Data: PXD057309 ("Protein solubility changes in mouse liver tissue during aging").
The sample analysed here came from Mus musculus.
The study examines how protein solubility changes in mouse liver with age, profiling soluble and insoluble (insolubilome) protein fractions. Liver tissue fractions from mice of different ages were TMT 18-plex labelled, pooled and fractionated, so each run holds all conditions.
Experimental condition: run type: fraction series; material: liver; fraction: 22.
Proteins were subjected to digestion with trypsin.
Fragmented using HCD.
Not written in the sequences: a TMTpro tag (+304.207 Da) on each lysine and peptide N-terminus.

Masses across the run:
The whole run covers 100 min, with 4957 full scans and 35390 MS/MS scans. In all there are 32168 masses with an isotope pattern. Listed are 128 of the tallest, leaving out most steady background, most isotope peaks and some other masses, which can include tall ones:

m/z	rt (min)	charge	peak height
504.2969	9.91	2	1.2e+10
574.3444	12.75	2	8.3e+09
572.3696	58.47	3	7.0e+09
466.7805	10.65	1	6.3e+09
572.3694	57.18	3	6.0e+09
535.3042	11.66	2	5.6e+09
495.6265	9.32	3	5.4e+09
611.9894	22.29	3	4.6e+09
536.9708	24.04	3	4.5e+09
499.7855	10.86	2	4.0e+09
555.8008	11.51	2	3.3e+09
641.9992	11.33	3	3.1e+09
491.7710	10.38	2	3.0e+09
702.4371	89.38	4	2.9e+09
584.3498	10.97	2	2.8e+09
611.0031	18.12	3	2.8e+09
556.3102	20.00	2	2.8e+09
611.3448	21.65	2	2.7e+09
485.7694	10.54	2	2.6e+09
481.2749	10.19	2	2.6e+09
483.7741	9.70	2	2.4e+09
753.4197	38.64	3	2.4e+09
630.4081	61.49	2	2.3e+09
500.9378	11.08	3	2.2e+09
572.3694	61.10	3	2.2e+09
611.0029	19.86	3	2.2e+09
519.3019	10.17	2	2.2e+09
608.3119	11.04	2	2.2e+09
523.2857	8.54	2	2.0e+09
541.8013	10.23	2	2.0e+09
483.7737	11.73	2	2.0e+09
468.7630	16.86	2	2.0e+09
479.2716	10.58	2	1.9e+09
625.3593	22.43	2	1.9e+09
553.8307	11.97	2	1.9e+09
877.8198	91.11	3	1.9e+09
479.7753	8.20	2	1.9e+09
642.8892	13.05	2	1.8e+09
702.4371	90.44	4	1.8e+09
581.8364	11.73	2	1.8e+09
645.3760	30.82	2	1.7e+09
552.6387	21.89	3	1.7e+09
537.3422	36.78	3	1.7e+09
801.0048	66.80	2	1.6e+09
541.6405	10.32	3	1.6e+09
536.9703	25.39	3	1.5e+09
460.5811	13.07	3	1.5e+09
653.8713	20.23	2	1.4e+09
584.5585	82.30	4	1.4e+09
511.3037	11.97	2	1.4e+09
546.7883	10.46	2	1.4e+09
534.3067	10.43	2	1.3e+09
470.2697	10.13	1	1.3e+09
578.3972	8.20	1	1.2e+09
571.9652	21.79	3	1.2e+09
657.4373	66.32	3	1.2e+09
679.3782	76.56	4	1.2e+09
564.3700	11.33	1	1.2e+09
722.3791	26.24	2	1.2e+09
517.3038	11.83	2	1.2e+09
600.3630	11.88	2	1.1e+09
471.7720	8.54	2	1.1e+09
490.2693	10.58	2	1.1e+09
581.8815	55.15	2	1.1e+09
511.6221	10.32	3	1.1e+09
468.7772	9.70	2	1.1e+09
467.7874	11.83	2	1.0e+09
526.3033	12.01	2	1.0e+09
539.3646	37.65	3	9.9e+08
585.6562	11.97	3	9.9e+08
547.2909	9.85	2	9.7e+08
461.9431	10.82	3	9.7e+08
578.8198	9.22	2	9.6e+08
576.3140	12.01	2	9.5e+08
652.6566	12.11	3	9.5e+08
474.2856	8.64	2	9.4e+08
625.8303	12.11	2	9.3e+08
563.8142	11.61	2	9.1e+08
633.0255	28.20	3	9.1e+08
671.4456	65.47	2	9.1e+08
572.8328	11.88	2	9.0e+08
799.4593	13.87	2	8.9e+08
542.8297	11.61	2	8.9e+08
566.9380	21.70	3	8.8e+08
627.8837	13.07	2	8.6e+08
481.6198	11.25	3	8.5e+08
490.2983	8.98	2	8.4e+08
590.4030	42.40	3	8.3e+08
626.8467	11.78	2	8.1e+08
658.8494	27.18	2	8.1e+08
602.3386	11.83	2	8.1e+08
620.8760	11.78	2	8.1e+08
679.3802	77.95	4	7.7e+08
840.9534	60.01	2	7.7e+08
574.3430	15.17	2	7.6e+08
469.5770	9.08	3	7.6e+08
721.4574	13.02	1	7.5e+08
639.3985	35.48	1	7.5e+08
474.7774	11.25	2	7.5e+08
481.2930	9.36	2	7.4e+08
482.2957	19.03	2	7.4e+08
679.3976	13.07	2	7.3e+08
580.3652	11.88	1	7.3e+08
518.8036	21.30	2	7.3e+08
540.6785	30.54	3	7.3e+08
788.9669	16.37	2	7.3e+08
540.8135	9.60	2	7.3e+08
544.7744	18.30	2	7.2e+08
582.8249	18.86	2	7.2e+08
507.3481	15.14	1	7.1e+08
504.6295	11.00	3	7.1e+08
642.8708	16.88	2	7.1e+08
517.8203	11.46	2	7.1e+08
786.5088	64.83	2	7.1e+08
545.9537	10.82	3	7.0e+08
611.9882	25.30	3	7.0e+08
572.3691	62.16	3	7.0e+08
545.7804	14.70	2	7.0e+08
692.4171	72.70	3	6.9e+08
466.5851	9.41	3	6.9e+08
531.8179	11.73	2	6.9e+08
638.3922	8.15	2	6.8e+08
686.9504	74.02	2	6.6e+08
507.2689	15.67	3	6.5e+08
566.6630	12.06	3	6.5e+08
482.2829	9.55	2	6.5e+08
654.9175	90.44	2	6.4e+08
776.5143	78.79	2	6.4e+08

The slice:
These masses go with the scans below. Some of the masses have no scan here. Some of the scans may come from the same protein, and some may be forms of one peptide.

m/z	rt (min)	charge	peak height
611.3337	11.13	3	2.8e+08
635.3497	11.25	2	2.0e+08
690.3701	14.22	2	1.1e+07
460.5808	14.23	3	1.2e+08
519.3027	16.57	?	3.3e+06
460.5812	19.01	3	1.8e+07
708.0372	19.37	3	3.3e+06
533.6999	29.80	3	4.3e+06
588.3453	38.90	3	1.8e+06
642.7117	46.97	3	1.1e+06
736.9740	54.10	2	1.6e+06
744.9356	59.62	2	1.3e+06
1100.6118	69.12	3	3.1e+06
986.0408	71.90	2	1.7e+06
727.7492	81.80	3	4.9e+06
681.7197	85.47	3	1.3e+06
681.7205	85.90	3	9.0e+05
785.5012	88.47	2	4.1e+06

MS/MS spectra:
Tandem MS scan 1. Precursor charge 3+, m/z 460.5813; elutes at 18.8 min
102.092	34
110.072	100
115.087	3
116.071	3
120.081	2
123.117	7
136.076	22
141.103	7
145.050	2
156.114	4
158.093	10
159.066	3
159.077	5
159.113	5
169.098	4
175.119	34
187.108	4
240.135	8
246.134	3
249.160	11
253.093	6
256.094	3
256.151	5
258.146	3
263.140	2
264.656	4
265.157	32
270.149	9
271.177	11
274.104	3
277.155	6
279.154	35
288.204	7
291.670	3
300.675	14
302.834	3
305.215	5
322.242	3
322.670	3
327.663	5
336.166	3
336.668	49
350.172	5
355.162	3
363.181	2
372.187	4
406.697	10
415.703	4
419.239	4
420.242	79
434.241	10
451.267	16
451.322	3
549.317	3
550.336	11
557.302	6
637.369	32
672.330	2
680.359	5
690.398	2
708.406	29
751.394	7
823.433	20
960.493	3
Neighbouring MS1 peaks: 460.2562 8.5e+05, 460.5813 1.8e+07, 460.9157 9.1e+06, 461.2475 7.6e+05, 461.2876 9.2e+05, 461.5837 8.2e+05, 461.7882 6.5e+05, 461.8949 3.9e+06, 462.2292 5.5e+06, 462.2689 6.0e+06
Leading candidate: DHDASVYLR
Match confidence: 0.99
Source protein: Sarcosine dehydrogenase, mitochondrial (Sardh, Q99LB7)
Ion assignments: {"110.072": "imm H", "420.242": "b1", "336.668": "b3²⁺", "279.154": "b2²⁺", "175.119": "y1", "637.369": "y5", "708.406": "y6", "136.076": "imm Y", "823.433": "y7", "451.267": "y3", "271.177": "y2-NH3", "550.336": "y4", "249.160": "internal YL-CO", "434.241": "y3-NH3", "406.697": "b5-H2O²⁺", "158.093": "y1-NH3", "270.149": "b2-H2O²⁺", "240.135": "internal ASV-H2O", "288.204": "y2", "277.155": "internal YL", "253.093": "internal HD", "557.302": "b2", "159.077": "internal AS", "327.663": "b3-H2O²⁺", "159.113": "internal SV-CO", "305.215": "intact tag", "350.172": "internal SVY", "372.187": "b4²⁺", "415.703": "b5²⁺", "187.108": "internal SV", "169.098": "internal SV-H2O", "256.094": "internal DAS-H2O", "960.493": "y8", "274.104": "internal DAS", "258.146": "internal ASV", "690.398": "y6-H2O", "672.330": "b3", "263.140": "internal VY", "363.181": "b4-H2O²⁺"}

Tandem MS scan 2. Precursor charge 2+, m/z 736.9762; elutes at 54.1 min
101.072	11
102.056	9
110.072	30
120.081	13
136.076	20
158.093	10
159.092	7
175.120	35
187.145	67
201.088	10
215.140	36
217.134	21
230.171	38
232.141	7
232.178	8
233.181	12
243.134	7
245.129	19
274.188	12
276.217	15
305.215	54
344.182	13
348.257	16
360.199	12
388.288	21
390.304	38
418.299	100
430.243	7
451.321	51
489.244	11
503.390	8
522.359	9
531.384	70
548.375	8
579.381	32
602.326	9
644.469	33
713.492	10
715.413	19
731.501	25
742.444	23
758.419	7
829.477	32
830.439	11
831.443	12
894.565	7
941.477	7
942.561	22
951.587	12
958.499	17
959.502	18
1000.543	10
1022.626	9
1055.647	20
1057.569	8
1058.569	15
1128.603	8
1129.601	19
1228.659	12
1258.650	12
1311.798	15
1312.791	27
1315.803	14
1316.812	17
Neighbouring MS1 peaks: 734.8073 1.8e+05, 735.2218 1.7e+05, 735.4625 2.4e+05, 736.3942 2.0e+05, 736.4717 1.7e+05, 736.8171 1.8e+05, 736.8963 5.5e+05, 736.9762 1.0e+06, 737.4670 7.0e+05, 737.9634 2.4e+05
Leading candidate: LLLSYGAK
Match confidence: 0.99
Source protein: Ankyrin repeat and SOCS box protein 13 (Asb13, Q8VBX0)
Ion assignments: {"418.299": "b1", "531.384": "b2", "305.215": "intact tag", "451.321": "y1", "390.304": "a1", "644.469": "b3", "579.381": "y3", "829.477": "y5", "731.501": "b4", "742.444": "y4", "942.561": "y6", "1055.647": "y7", "136.076": "imm Y", "951.587": "b6", "713.492": "b4-H2O", "522.359": "y2", "1022.626": "b7", "503.390": "a2", "894.565": "b5"}

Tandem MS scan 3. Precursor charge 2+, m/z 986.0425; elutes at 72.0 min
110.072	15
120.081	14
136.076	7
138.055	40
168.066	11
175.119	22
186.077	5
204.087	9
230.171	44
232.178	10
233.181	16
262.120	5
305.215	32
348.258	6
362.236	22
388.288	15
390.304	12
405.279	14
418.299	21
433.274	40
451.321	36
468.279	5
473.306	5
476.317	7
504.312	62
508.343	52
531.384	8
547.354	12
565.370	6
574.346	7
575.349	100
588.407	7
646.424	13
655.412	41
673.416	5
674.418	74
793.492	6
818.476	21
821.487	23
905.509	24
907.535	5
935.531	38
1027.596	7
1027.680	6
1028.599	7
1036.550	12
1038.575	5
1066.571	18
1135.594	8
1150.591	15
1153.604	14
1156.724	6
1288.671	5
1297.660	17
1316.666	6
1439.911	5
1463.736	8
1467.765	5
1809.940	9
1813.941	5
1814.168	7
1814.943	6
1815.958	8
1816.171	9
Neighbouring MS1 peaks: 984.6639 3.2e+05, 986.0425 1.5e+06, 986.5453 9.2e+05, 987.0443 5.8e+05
Leading candidate: GAAAVFNMSYFGK
Match confidence: 0.99
Source protein: Sarcosine dehydrogenase, mitochondrial (Sardh, Q99LB7)
Ion assignments: {"575.349": "b4", "674.418": "b5", "504.312": "b3", "508.343": "y2", "655.412": "y3", "433.274": "b2", "935.531": "b7", "451.321": "y1", "305.215": "intact tag", "905.509": "y5", "821.487": "b6", "362.236": "b1", "818.476": "y4", "1066.571": "b8", "1297.660": "y8", "1150.591": "y7", "405.279": "a2", "120.081": "imm F", "1153.604": "b9", "646.424": "a5", "547.354": "a4", "1036.550": "y6", "1135.594": "b9-H2O", "1463.736": "b11", "136.076": "imm Y", "476.317": "a3", "793.492": "a6", "1316.666": "b10", "1038.575": "a8", "1467.765": "y10", "262.120": "internal FN", "907.535": "a7", "1288.671": "a10"}

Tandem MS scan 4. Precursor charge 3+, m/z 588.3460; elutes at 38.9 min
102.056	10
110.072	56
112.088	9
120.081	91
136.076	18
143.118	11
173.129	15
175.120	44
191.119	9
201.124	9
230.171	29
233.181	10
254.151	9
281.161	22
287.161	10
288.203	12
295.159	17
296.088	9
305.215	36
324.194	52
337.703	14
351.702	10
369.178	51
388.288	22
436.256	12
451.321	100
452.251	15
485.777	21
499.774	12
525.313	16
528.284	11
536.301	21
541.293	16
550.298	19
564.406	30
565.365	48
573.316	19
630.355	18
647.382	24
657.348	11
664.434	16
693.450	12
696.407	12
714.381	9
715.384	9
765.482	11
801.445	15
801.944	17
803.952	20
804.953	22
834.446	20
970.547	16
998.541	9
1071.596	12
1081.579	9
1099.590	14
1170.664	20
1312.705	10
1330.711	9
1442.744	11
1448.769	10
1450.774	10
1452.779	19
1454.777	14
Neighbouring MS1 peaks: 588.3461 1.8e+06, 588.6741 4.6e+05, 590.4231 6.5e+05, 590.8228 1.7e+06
Leading candidate: RADFGFTVNK
Match confidence: 0.99
Source protein: Sarcosine dehydrogenase, mitochondrial (Sardh, Q99LB7)
Ion assignments: {"451.321": "y1", "120.081": "imm F", "324.194": "b3²⁺", "565.365": "y2", "305.215": "intact tag", "647.382": "b3", "834.446": "b5-NH3", "550.298": "b7²⁺", "630.355": "b3-NH3", "541.293": "b7-H2O²⁺", "664.434": "y3", "970.547": "a6", "1099.590": "b7", "499.774": "b6²⁺", "1071.596": "a7", "765.482": "y4", "1312.705": "b9", "998.541": "b6", "1081.579": "b7-H2O", "112.088": "imm R-NH3"}

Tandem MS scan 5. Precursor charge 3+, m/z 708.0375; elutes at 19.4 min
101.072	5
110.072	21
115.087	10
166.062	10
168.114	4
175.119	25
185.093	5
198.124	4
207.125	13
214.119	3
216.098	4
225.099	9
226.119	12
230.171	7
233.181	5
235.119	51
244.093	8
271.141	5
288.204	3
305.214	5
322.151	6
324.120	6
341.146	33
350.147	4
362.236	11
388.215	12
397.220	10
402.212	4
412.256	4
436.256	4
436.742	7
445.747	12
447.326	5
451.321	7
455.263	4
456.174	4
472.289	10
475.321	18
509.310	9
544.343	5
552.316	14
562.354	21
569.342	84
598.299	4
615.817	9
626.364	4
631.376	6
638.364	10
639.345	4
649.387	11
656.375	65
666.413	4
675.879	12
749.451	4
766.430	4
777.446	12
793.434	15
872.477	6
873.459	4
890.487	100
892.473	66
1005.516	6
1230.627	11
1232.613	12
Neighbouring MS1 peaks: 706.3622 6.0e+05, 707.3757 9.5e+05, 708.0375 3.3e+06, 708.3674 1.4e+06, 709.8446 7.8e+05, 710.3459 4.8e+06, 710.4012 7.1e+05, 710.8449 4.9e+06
Leading candidate: GLSSQDPQDPHSPPSLR
Match confidence: 0.99
Source protein: Kell blood group glycoprotein homolog (Kel, Q9EQF2)
Ion assignments: {"890.487": "y8", "569.342": "y5", "892.473": "b6", "656.375": "y6", "235.119": "internal PH", "341.146": "internal QDP", "175.119": "y1", "110.072": "imm H", "562.354": "b3", "475.321": "b2", "793.434": "y7", "552.316": "y5-NH3", "207.125": "internal PH-CO", "445.747": "y8²⁺", "388.215": "y7-H2O²⁺", "226.119": "internal PQ", "777.446": "b5", "1232.613": "b9", "362.236": "b1", "649.387": "b4", "1230.627": "y11", "397.220": "y7²⁺", "638.364": "y6-H2O", "472.289": "y4", "225.099": "internal HS", "615.817": "y11²⁺", "244.093": "internal QD", "436.742": "y8-H2O²⁺", "631.376": "b4-H2O", "322.151": "internal PHS", "1005.516": "y9", "872.477": "y8-H2O", "447.326": "a2", "101.072": "imm Q", "544.343": "b3-H2O", "305.214": "intact tag", "185.093": "internal SP", "455.263": "y4-NH3", "216.098": "internal SQ", "873.459": "y8-NH3", "350.147": "internal DPH", "639.345": "y6-NH3", "456.174": "internal DPQD", "749.451": "a5", "198.124": "internal PQ-CO", "288.204": "y2"}

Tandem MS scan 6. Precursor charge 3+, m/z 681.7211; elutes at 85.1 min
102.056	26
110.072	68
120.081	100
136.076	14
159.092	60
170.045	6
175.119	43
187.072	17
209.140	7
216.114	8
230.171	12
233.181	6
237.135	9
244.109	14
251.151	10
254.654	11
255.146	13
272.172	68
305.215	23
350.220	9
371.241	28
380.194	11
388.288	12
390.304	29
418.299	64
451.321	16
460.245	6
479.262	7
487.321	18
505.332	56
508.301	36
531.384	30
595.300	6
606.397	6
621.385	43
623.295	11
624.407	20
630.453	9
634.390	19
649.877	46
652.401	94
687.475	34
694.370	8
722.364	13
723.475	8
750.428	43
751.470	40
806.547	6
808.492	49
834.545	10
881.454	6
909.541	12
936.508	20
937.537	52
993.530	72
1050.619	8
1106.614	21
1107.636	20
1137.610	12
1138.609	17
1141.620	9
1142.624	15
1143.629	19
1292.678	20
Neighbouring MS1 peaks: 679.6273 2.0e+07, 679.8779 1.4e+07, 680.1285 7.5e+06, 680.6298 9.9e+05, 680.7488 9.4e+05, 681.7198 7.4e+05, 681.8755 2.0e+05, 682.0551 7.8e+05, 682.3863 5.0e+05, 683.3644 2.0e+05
Leading candidate: LSFVGELGWELHVPR
Match confidence: 0.99
Source protein: Sarcosine dehydrogenase, mitochondrial (Sardh, Q99LB7)
Ion assignments: {"120.081": "imm F", "652.401": "b3", "993.530": "y8", "110.072": "imm H", "272.172": "y2", "418.299": "b1", "159.092": "imm W", "505.332": "b2", "937.537": "b6", "808.492": "b5", "175.119": "y1", "621.385": "y5", "750.428": "y6", "751.470": "b4", "508.301": "y4", "390.304": "a1", "371.241": "y3", "102.056": "imm E", "305.215": "intact tag", "1106.614": "y9", "936.508": "y7", "1292.678": "y11", "1107.636": "b8", "624.407": "a3", "634.390": "b3-H2O", "487.321": "b2-H2O", "187.072": "internal GE", "244.109": "internal GW", "255.146": "y2-NH3", "909.541": "a6", "254.654": "y4²⁺", "380.194": "internal ELH", "251.151": "internal LH", "237.135": "internal HV", "350.220": "internal LHV", "1050.619": "b7", "723.475": "a4", "216.114": "internal GW-CO", "479.262": "internal ELHV", "209.140": "internal HV-CO", "460.245": "y7-NH3²⁺"}

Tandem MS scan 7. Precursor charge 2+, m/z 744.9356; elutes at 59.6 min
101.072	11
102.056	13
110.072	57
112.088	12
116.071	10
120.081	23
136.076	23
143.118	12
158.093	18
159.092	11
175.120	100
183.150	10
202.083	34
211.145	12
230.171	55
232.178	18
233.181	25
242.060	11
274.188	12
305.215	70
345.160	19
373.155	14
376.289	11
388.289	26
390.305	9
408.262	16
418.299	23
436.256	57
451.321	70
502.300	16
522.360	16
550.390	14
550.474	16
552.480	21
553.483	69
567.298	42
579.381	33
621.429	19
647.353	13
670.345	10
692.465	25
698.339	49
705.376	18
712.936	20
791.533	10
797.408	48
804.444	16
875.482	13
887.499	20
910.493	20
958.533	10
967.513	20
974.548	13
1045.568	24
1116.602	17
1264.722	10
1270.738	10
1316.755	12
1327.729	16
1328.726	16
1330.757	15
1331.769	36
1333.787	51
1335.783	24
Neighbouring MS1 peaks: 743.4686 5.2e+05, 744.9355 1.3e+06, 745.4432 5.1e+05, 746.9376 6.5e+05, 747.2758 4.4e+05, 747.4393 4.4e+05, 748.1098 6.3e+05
Leading candidate: MMMVLGAK
Match confidence: 0.99
Source protein: Chromodomain-helicase-DNA-binding protein 4 (Chd4, Q6PDQ2)
Ion assignments: {"305.215": "intact tag", "451.321": "y1", "436.256": "b1", "698.339": "b3", "797.408": "b4", "567.298": "b2", "579.381": "y3", "692.465": "y4", "910.493": "b5", "967.513": "b6", "522.360": "y2", "408.262": "a1", "791.533": "y5", "670.345": "a3"}

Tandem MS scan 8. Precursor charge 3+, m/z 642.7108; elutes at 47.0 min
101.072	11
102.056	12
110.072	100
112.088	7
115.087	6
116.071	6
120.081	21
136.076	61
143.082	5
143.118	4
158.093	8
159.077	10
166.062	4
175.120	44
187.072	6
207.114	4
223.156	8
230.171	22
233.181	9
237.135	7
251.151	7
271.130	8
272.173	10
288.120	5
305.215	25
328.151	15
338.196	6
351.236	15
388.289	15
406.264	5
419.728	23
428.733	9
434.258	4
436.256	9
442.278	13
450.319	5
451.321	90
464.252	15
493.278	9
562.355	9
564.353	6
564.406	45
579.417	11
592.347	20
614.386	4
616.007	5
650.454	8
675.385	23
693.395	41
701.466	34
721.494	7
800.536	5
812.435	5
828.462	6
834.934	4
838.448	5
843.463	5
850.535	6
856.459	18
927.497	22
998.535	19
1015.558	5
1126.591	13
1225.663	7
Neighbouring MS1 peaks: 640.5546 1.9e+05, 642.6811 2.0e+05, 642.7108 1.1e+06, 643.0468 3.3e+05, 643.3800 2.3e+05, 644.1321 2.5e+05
Leading candidate: MGVTYAAQVHLK
Match confidence: 0.99
Source protein: Sarcosine dehydrogenase, mitochondrial (Sardh, Q99LB7)
Ion assignments: {"110.072": "imm H", "451.321": "y1", "136.076": "imm Y", "564.406": "y2", "693.395": "b4", "701.466": "y3", "305.215": "intact tag", "675.385": "b4-H2O", "927.497": "b6", "592.347": "b3", "998.535": "b7", "856.459": "b5", "351.236": "y3²⁺", "1126.591": "b8", "101.072": "imm Q", "436.256": "b1", "493.278": "b2", "223.156": "internal HL-CO", "251.151": "internal HL", "1225.663": "b9", "237.135": "internal VH", "828.462": "a5", "564.353": "a3", "115.087": "internal AA-CO", "143.082": "internal AA", "800.536": "y4", "838.448": "b5-H2O"}

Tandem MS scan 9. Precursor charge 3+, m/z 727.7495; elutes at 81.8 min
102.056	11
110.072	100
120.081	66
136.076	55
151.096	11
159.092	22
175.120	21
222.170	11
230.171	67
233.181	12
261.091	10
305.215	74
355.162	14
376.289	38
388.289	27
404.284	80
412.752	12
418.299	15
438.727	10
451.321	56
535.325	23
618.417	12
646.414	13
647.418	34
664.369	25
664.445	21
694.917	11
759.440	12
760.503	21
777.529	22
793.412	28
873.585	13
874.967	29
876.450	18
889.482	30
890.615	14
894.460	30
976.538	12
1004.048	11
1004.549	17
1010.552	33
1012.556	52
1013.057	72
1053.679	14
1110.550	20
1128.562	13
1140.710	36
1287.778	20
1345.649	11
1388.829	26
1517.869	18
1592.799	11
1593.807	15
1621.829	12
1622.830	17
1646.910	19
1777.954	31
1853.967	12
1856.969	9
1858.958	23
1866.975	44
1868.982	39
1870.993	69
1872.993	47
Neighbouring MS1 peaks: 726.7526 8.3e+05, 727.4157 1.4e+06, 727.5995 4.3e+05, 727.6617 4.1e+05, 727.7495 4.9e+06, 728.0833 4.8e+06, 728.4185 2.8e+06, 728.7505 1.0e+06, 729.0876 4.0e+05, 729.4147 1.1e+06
Leading candidate: VMEETFSYLLGRK
Match confidence: 0.99
Source protein: Arginase-1 (Arg1, Q61176)
Ion assignments: {"404.284": "b1", "305.215": "intact tag", "120.081": "imm F", "451.321": "y1", "136.076": "imm Y", "376.289": "a1", "1140.710": "y7", "647.418": "y3-NH3", "1777.954": "y12", "894.460": "b5", "889.482": "y12²⁺", "793.412": "b4", "1388.829": "y9", "664.369": "b3", "535.325": "b2", "777.529": "y4", "760.503": "y4-NH3", "664.445": "y3", "1110.550": "b7-H2O", "1287.778": "y8", "1646.910": "y11", "876.450": "b5-H2O", "1517.869": "y10", "890.615": "y5", "1053.679": "y6", "1128.562": "b7", "873.585": "y5-NH3", "759.440": "y10²⁺", "694.917": "y9²⁺", "102.056": "imm E", "261.091": "internal ME"}

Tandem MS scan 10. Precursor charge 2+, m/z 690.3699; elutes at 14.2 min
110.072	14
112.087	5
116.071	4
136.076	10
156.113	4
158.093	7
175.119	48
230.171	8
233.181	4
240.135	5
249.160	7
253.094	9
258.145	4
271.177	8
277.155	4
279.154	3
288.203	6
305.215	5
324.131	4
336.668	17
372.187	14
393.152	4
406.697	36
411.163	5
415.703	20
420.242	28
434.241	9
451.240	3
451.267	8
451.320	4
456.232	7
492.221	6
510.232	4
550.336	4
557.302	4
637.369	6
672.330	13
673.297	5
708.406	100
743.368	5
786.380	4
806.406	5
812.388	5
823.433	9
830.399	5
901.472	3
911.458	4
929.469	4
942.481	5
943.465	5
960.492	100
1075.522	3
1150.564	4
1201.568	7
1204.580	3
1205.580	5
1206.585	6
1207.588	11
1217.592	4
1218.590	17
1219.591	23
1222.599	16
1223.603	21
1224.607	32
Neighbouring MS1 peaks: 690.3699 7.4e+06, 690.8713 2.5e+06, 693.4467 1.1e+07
The same neutral mass as scan 1, at another charge, but 5 min earlier. Shared peaks include scan 1's y1, y2, y3, y4, y5, y6, y7 and y8.
Leading candidate: DHDASVYLR
Match confidence: 0.99
Source protein: Sarcosine dehydrogenase, mitochondrial (Sardh, Q99LB7)
Ion assignments: {"960.492": "y8", "708.406": "y6", "175.119": "y1", "406.697": "b5-H2O²⁺", "420.242": "b1", "415.703": "b5²⁺", "110.072": "imm H", "372.187": "b4²⁺", "672.330": "b3", "136.076": "imm Y", "253.094": "internal HD", "823.433": "y7", "434.241": "y3-NH3", "271.177": "y2-NH3", "451.267": "y3", "158.093": "y1-NH3", "249.160": "internal YL-CO", "456.232": "b6-H2O²⁺", "637.369": "y5", "288.203": "y2", "830.399": "b5", "812.388": "b5-H2O", "943.465": "y8-NH3", "240.135": "internal ASV-H2O", "305.215": "intact tag", "806.406": "y7-NH3", "942.481": "y8-H2O", "411.163": "internal HDAS", "112.087": "imm R-NH3", "743.368": "b4", "557.302": "b2", "324.131": "internal HDA", "929.469": "b6", "550.336": "y4", "258.145": "internal ASV", "911.458": "b6-H2O", "277.155": "internal YL", "901.472": "a6"}

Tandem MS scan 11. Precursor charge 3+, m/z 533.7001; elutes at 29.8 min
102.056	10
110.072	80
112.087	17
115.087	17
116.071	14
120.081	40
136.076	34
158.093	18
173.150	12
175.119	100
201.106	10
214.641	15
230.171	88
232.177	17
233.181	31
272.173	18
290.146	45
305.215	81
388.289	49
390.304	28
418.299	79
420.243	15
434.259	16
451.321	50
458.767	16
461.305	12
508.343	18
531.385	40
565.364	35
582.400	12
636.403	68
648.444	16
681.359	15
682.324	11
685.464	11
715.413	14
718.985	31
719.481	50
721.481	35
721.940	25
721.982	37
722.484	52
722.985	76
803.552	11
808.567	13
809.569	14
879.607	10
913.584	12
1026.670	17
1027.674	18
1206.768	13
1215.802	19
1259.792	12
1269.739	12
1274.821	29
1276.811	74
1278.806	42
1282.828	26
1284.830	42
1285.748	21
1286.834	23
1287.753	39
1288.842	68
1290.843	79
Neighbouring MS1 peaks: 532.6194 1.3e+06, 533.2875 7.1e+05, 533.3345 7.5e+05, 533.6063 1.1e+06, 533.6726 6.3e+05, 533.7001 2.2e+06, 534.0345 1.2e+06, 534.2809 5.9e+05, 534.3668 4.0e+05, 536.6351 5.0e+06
Leading candidate: ILKAGGK
Match confidence: 0.80
Competing matches: LLKGAGK, probability 0.10
Source protein: Kinesin-like protein KIF2B (Kif2b, Q8C0N1) (or a close relative), if the peptide is right
Ion assignments (first sequence): {"305.215": "intact tag", "418.299": "b1", "636.403": "y4", "451.321": "y1", "531.385": "b2", "565.364": "y3", "390.304": "a1", "508.343": "y2"}

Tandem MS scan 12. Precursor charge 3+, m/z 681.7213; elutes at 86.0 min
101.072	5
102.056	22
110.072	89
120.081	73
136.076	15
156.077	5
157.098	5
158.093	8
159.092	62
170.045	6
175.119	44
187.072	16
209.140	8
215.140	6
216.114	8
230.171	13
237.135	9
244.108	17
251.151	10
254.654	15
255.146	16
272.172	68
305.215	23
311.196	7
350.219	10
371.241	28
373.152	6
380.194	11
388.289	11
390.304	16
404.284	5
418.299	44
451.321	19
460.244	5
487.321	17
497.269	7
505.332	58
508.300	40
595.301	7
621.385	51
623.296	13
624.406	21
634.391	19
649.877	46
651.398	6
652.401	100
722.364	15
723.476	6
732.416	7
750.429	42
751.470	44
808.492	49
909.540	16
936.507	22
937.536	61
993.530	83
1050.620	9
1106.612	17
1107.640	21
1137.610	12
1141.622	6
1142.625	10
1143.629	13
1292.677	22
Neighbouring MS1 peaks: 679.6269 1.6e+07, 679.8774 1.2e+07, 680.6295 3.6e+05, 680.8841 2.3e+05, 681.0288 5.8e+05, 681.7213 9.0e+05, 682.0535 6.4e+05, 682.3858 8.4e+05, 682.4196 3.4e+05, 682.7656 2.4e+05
The same precursor as scan 6. Recurring here: that scan's y4, y4²⁺, y5, y6, y7, y8, y9 and y11.
Leading candidate: LSFVGELGWELHVPR
Match confidence: 0.99
Source protein: Sarcosine dehydrogenase, mitochondrial (Sardh, Q99LB7)
Ion assignments: {"652.401": "b3", "110.072": "imm H", "993.530": "y8", "120.081": "imm F", "272.172": "y2", "159.092": "imm W", "937.536": "b6", "505.332": "b2", "621.385": "y5", "808.492": "b5", "175.119": "y1", "751.470": "b4", "418.299": "b1", "750.429": "y6", "508.300": "y4", "371.241": "y3", "305.215": "intact tag", "1292.677": "y11", "936.507": "y7", "102.056": "imm E", "1107.640": "b8", "624.406": "a3", "634.391": "b3-H2O", "1106.612": "y9", "244.108": "internal GW", "487.321": "b2-H2O", "390.304": "a1", "187.072": "internal GE", "255.146": "y2-NH3", "909.540": "a6", "254.654": "y4²⁺", "380.194": "internal ELH", "350.219": "internal LHV", "251.151": "internal LH", "237.135": "internal HV", "1050.620": "b7", "209.140": "internal HV-CO", "158.093": "y1-NH3", "216.114": "internal GW-CO", "497.269": "y8²⁺", "311.196": "y5²⁺", "732.416": "y6-H2O", "373.152": "internal GWE", "723.476": "a4", "157.098": "internal VG", "460.244": "y7-NH3²⁺"}

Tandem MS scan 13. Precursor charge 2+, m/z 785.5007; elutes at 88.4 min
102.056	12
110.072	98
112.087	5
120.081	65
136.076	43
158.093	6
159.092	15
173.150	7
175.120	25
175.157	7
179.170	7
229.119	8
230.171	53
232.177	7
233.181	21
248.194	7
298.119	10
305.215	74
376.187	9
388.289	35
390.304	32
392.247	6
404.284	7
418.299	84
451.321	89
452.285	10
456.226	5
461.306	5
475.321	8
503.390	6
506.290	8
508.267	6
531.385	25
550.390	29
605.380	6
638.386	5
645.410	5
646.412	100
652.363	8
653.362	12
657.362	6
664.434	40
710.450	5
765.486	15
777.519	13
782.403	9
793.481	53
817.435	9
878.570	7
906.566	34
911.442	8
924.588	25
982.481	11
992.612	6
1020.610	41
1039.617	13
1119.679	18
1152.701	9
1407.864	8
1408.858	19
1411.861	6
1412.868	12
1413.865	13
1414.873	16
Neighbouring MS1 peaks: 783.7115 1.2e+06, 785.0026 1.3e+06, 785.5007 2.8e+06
Leading candidate: LLDFLNVK
Match confidence: 0.99
Source protein: Divergent protein kinase domain 2A (Dipk2a, Q3USZ8)
Ion assignments: {"646.412": "b3", "451.321": "y1", "418.299": "b1", "305.215": "intact tag", "120.081": "imm F", "793.481": "b4", "1020.610": "b6", "664.434": "y3", "906.566": "b5", "390.304": "a1", "550.390": "y2", "531.385": "b2", "924.588": "y5", "1119.679": "b7", "765.486": "a4", "1039.617": "y6", "777.519": "y4", "1152.701": "y7", "376.187": "internal LDF", "229.119": "internal LD", "878.570": "a5", "992.612": "a6", "503.390": "a2"}

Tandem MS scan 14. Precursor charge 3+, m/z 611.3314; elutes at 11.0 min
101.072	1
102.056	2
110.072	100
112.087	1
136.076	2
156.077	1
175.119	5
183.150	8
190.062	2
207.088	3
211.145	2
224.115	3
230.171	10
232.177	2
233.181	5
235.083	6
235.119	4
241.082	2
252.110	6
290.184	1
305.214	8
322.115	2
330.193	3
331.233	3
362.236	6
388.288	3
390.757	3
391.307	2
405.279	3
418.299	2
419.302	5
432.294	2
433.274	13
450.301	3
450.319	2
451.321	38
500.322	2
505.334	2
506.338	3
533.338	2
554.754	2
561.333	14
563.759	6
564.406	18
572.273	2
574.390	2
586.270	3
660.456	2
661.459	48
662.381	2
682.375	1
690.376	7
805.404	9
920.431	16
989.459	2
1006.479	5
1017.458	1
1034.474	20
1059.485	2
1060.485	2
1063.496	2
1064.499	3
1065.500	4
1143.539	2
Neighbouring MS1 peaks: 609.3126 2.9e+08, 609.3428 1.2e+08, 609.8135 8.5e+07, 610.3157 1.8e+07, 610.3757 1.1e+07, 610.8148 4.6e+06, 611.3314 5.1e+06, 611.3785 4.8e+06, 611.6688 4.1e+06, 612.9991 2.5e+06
Leading candidate: GAQEDDNHPLK
Match confidence: 0.99
Source protein: Cytochrome P450 2C54 (Cyp2c54, Q6XVG2)
Ion assignments: {"110.072": "imm H", "661.459": "y3", "451.321": "y1", "1034.474": "b7", "564.406": "y2", "920.431": "b6", "561.333": "b3", "433.274": "b2", "805.404": "b5", "305.214": "intact tag", "183.150": "internal PL-CO", "690.376": "b4", "362.236": "b1", "252.110": "internal NH", "1006.479": "a7", "235.119": "internal HP", "331.233": "y3²⁺", "224.115": "internal NH-CO", "586.270": "b8²⁺", "405.279": "a2", "533.338": "a3", "102.056": "imm E", "662.381": "a4", "211.145": "internal PL", "101.072": "imm Q"}

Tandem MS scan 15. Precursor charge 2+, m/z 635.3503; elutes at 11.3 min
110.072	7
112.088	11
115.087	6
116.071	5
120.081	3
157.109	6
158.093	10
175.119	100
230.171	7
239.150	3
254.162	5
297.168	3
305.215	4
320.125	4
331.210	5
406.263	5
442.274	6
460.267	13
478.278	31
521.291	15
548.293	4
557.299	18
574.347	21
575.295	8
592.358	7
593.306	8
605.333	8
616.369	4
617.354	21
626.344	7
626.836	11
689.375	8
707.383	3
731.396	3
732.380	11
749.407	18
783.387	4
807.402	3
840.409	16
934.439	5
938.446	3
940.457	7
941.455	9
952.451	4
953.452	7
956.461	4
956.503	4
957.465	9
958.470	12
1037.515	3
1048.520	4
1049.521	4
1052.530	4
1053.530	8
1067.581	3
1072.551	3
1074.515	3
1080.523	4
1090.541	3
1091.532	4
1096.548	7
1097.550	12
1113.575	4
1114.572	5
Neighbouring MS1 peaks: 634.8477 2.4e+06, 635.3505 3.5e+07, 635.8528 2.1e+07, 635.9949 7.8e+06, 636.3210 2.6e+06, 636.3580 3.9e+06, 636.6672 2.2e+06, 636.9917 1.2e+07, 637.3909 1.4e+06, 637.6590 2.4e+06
Leading candidate: TDDFGVRR
Match confidence: 0.95
Source protein: Sarcosine dehydrogenase, mitochondrial (Sardh, Q99LB7)
Ion assignments: {"175.119": "y1", "617.354": "y5-NH3", "749.407": "y6", "840.409": "b5", "521.291": "b2", "460.267": "internal FGVR", "732.380": "y6-NH3", "626.836": "p-NH3²⁺", "112.088": "imm R-NH3", "158.093": "y1-NH3", "626.344": "p-H2O²⁺", "157.109": "y1-H2O", "406.263": "b1", "783.387": "b4", "548.293": "b7²⁺", "305.215": "intact tag", "320.125": "internal DFG", "120.081": "imm F", "731.396": "y6-H2O"}

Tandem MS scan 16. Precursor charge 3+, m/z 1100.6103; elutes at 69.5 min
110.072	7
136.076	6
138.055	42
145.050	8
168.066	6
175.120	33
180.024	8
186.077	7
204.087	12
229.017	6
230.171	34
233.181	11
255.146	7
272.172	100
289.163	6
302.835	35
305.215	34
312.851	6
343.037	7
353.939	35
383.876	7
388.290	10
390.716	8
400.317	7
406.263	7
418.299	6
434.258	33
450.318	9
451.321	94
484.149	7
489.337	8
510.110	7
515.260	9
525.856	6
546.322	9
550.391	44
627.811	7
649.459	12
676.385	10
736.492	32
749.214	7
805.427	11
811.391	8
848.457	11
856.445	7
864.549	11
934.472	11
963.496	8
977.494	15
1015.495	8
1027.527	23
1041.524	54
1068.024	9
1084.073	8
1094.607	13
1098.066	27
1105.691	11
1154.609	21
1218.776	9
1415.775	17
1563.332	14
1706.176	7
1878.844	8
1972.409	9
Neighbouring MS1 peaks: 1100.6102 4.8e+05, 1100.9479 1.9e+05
Leading candidate: ELEEEEAEKEEQLLQQSVVK
Match confidence: 0.99
Source protein: Phosducin-like protein 3 (Pdcl3, Q8BVF2)
Ion assignments: {"451.321": "y1", "1041.524": "b12²⁺", "550.391": "y2", "305.215": "intact tag", "434.258": "b1", "736.492": "y4", "1098.066": "b13²⁺", "1154.609": "b14²⁺", "977.494": "b11²⁺", "1094.607": "p-H2O³⁺", "649.459": "y3", "934.472": "b5", "805.427": "b4", "1105.691": "y7", "848.457": "b9²⁺", "864.549": "y5", "676.385": "b3", "1218.776": "y8", "406.263": "a1"}

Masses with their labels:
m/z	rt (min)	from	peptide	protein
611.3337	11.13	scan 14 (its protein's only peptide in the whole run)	GAQEDDNHPLK	Cyp2c54 (rests on one peptide)
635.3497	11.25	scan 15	TDDFGVRR	Sardh
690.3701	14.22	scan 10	DHDASVYLR	Sardh
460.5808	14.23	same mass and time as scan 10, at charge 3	DHDASVYLR	Sardh
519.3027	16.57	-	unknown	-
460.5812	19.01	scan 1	DHDASVYLR	Sardh
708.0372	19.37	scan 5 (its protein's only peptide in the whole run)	GLSSQDPQDPHSPPSLR	Kel (rests on one peptide)
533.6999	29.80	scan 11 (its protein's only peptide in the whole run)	ILKAGGK (uncertain)	Kif2b (or a close relative), if the peptide is right (rests on one peptide)
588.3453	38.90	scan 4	RADFGFTVNK	Sardh
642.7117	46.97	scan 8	MGVTYAAQVHLK	Sardh
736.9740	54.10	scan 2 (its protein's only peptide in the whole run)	LLLSYGAK	Asb13 (rests on one peptide)
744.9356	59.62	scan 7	MMMVLGAK	Chd4
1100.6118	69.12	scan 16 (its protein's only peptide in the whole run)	ELEEEEAEKEEQLLQQSVVK	Pdcl3 (rests on one peptide)
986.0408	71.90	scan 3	GAAAVFNMSYFGK	Sardh
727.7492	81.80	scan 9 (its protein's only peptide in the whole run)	VMEETFSYLLGRK	Arg1 (rests on one peptide)
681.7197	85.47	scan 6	LSFVGELGWELHVPR	Sardh
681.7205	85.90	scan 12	LSFVGELGWELHVPR	Sardh
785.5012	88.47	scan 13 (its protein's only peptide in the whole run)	LLDFLNVK	Dipk2a (rests on one peptide)

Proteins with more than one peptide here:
- Scans 1, 3, 4, 6, 8, 10, 12 and 15: 6 peptides of Sarcosine dehydrogenase, mitochondrial (Sardh, Q99LB7). These scans cover residues 245-252, 313-321, 567-579, 728-742, 855-864 and 894-905 of its 919 residues.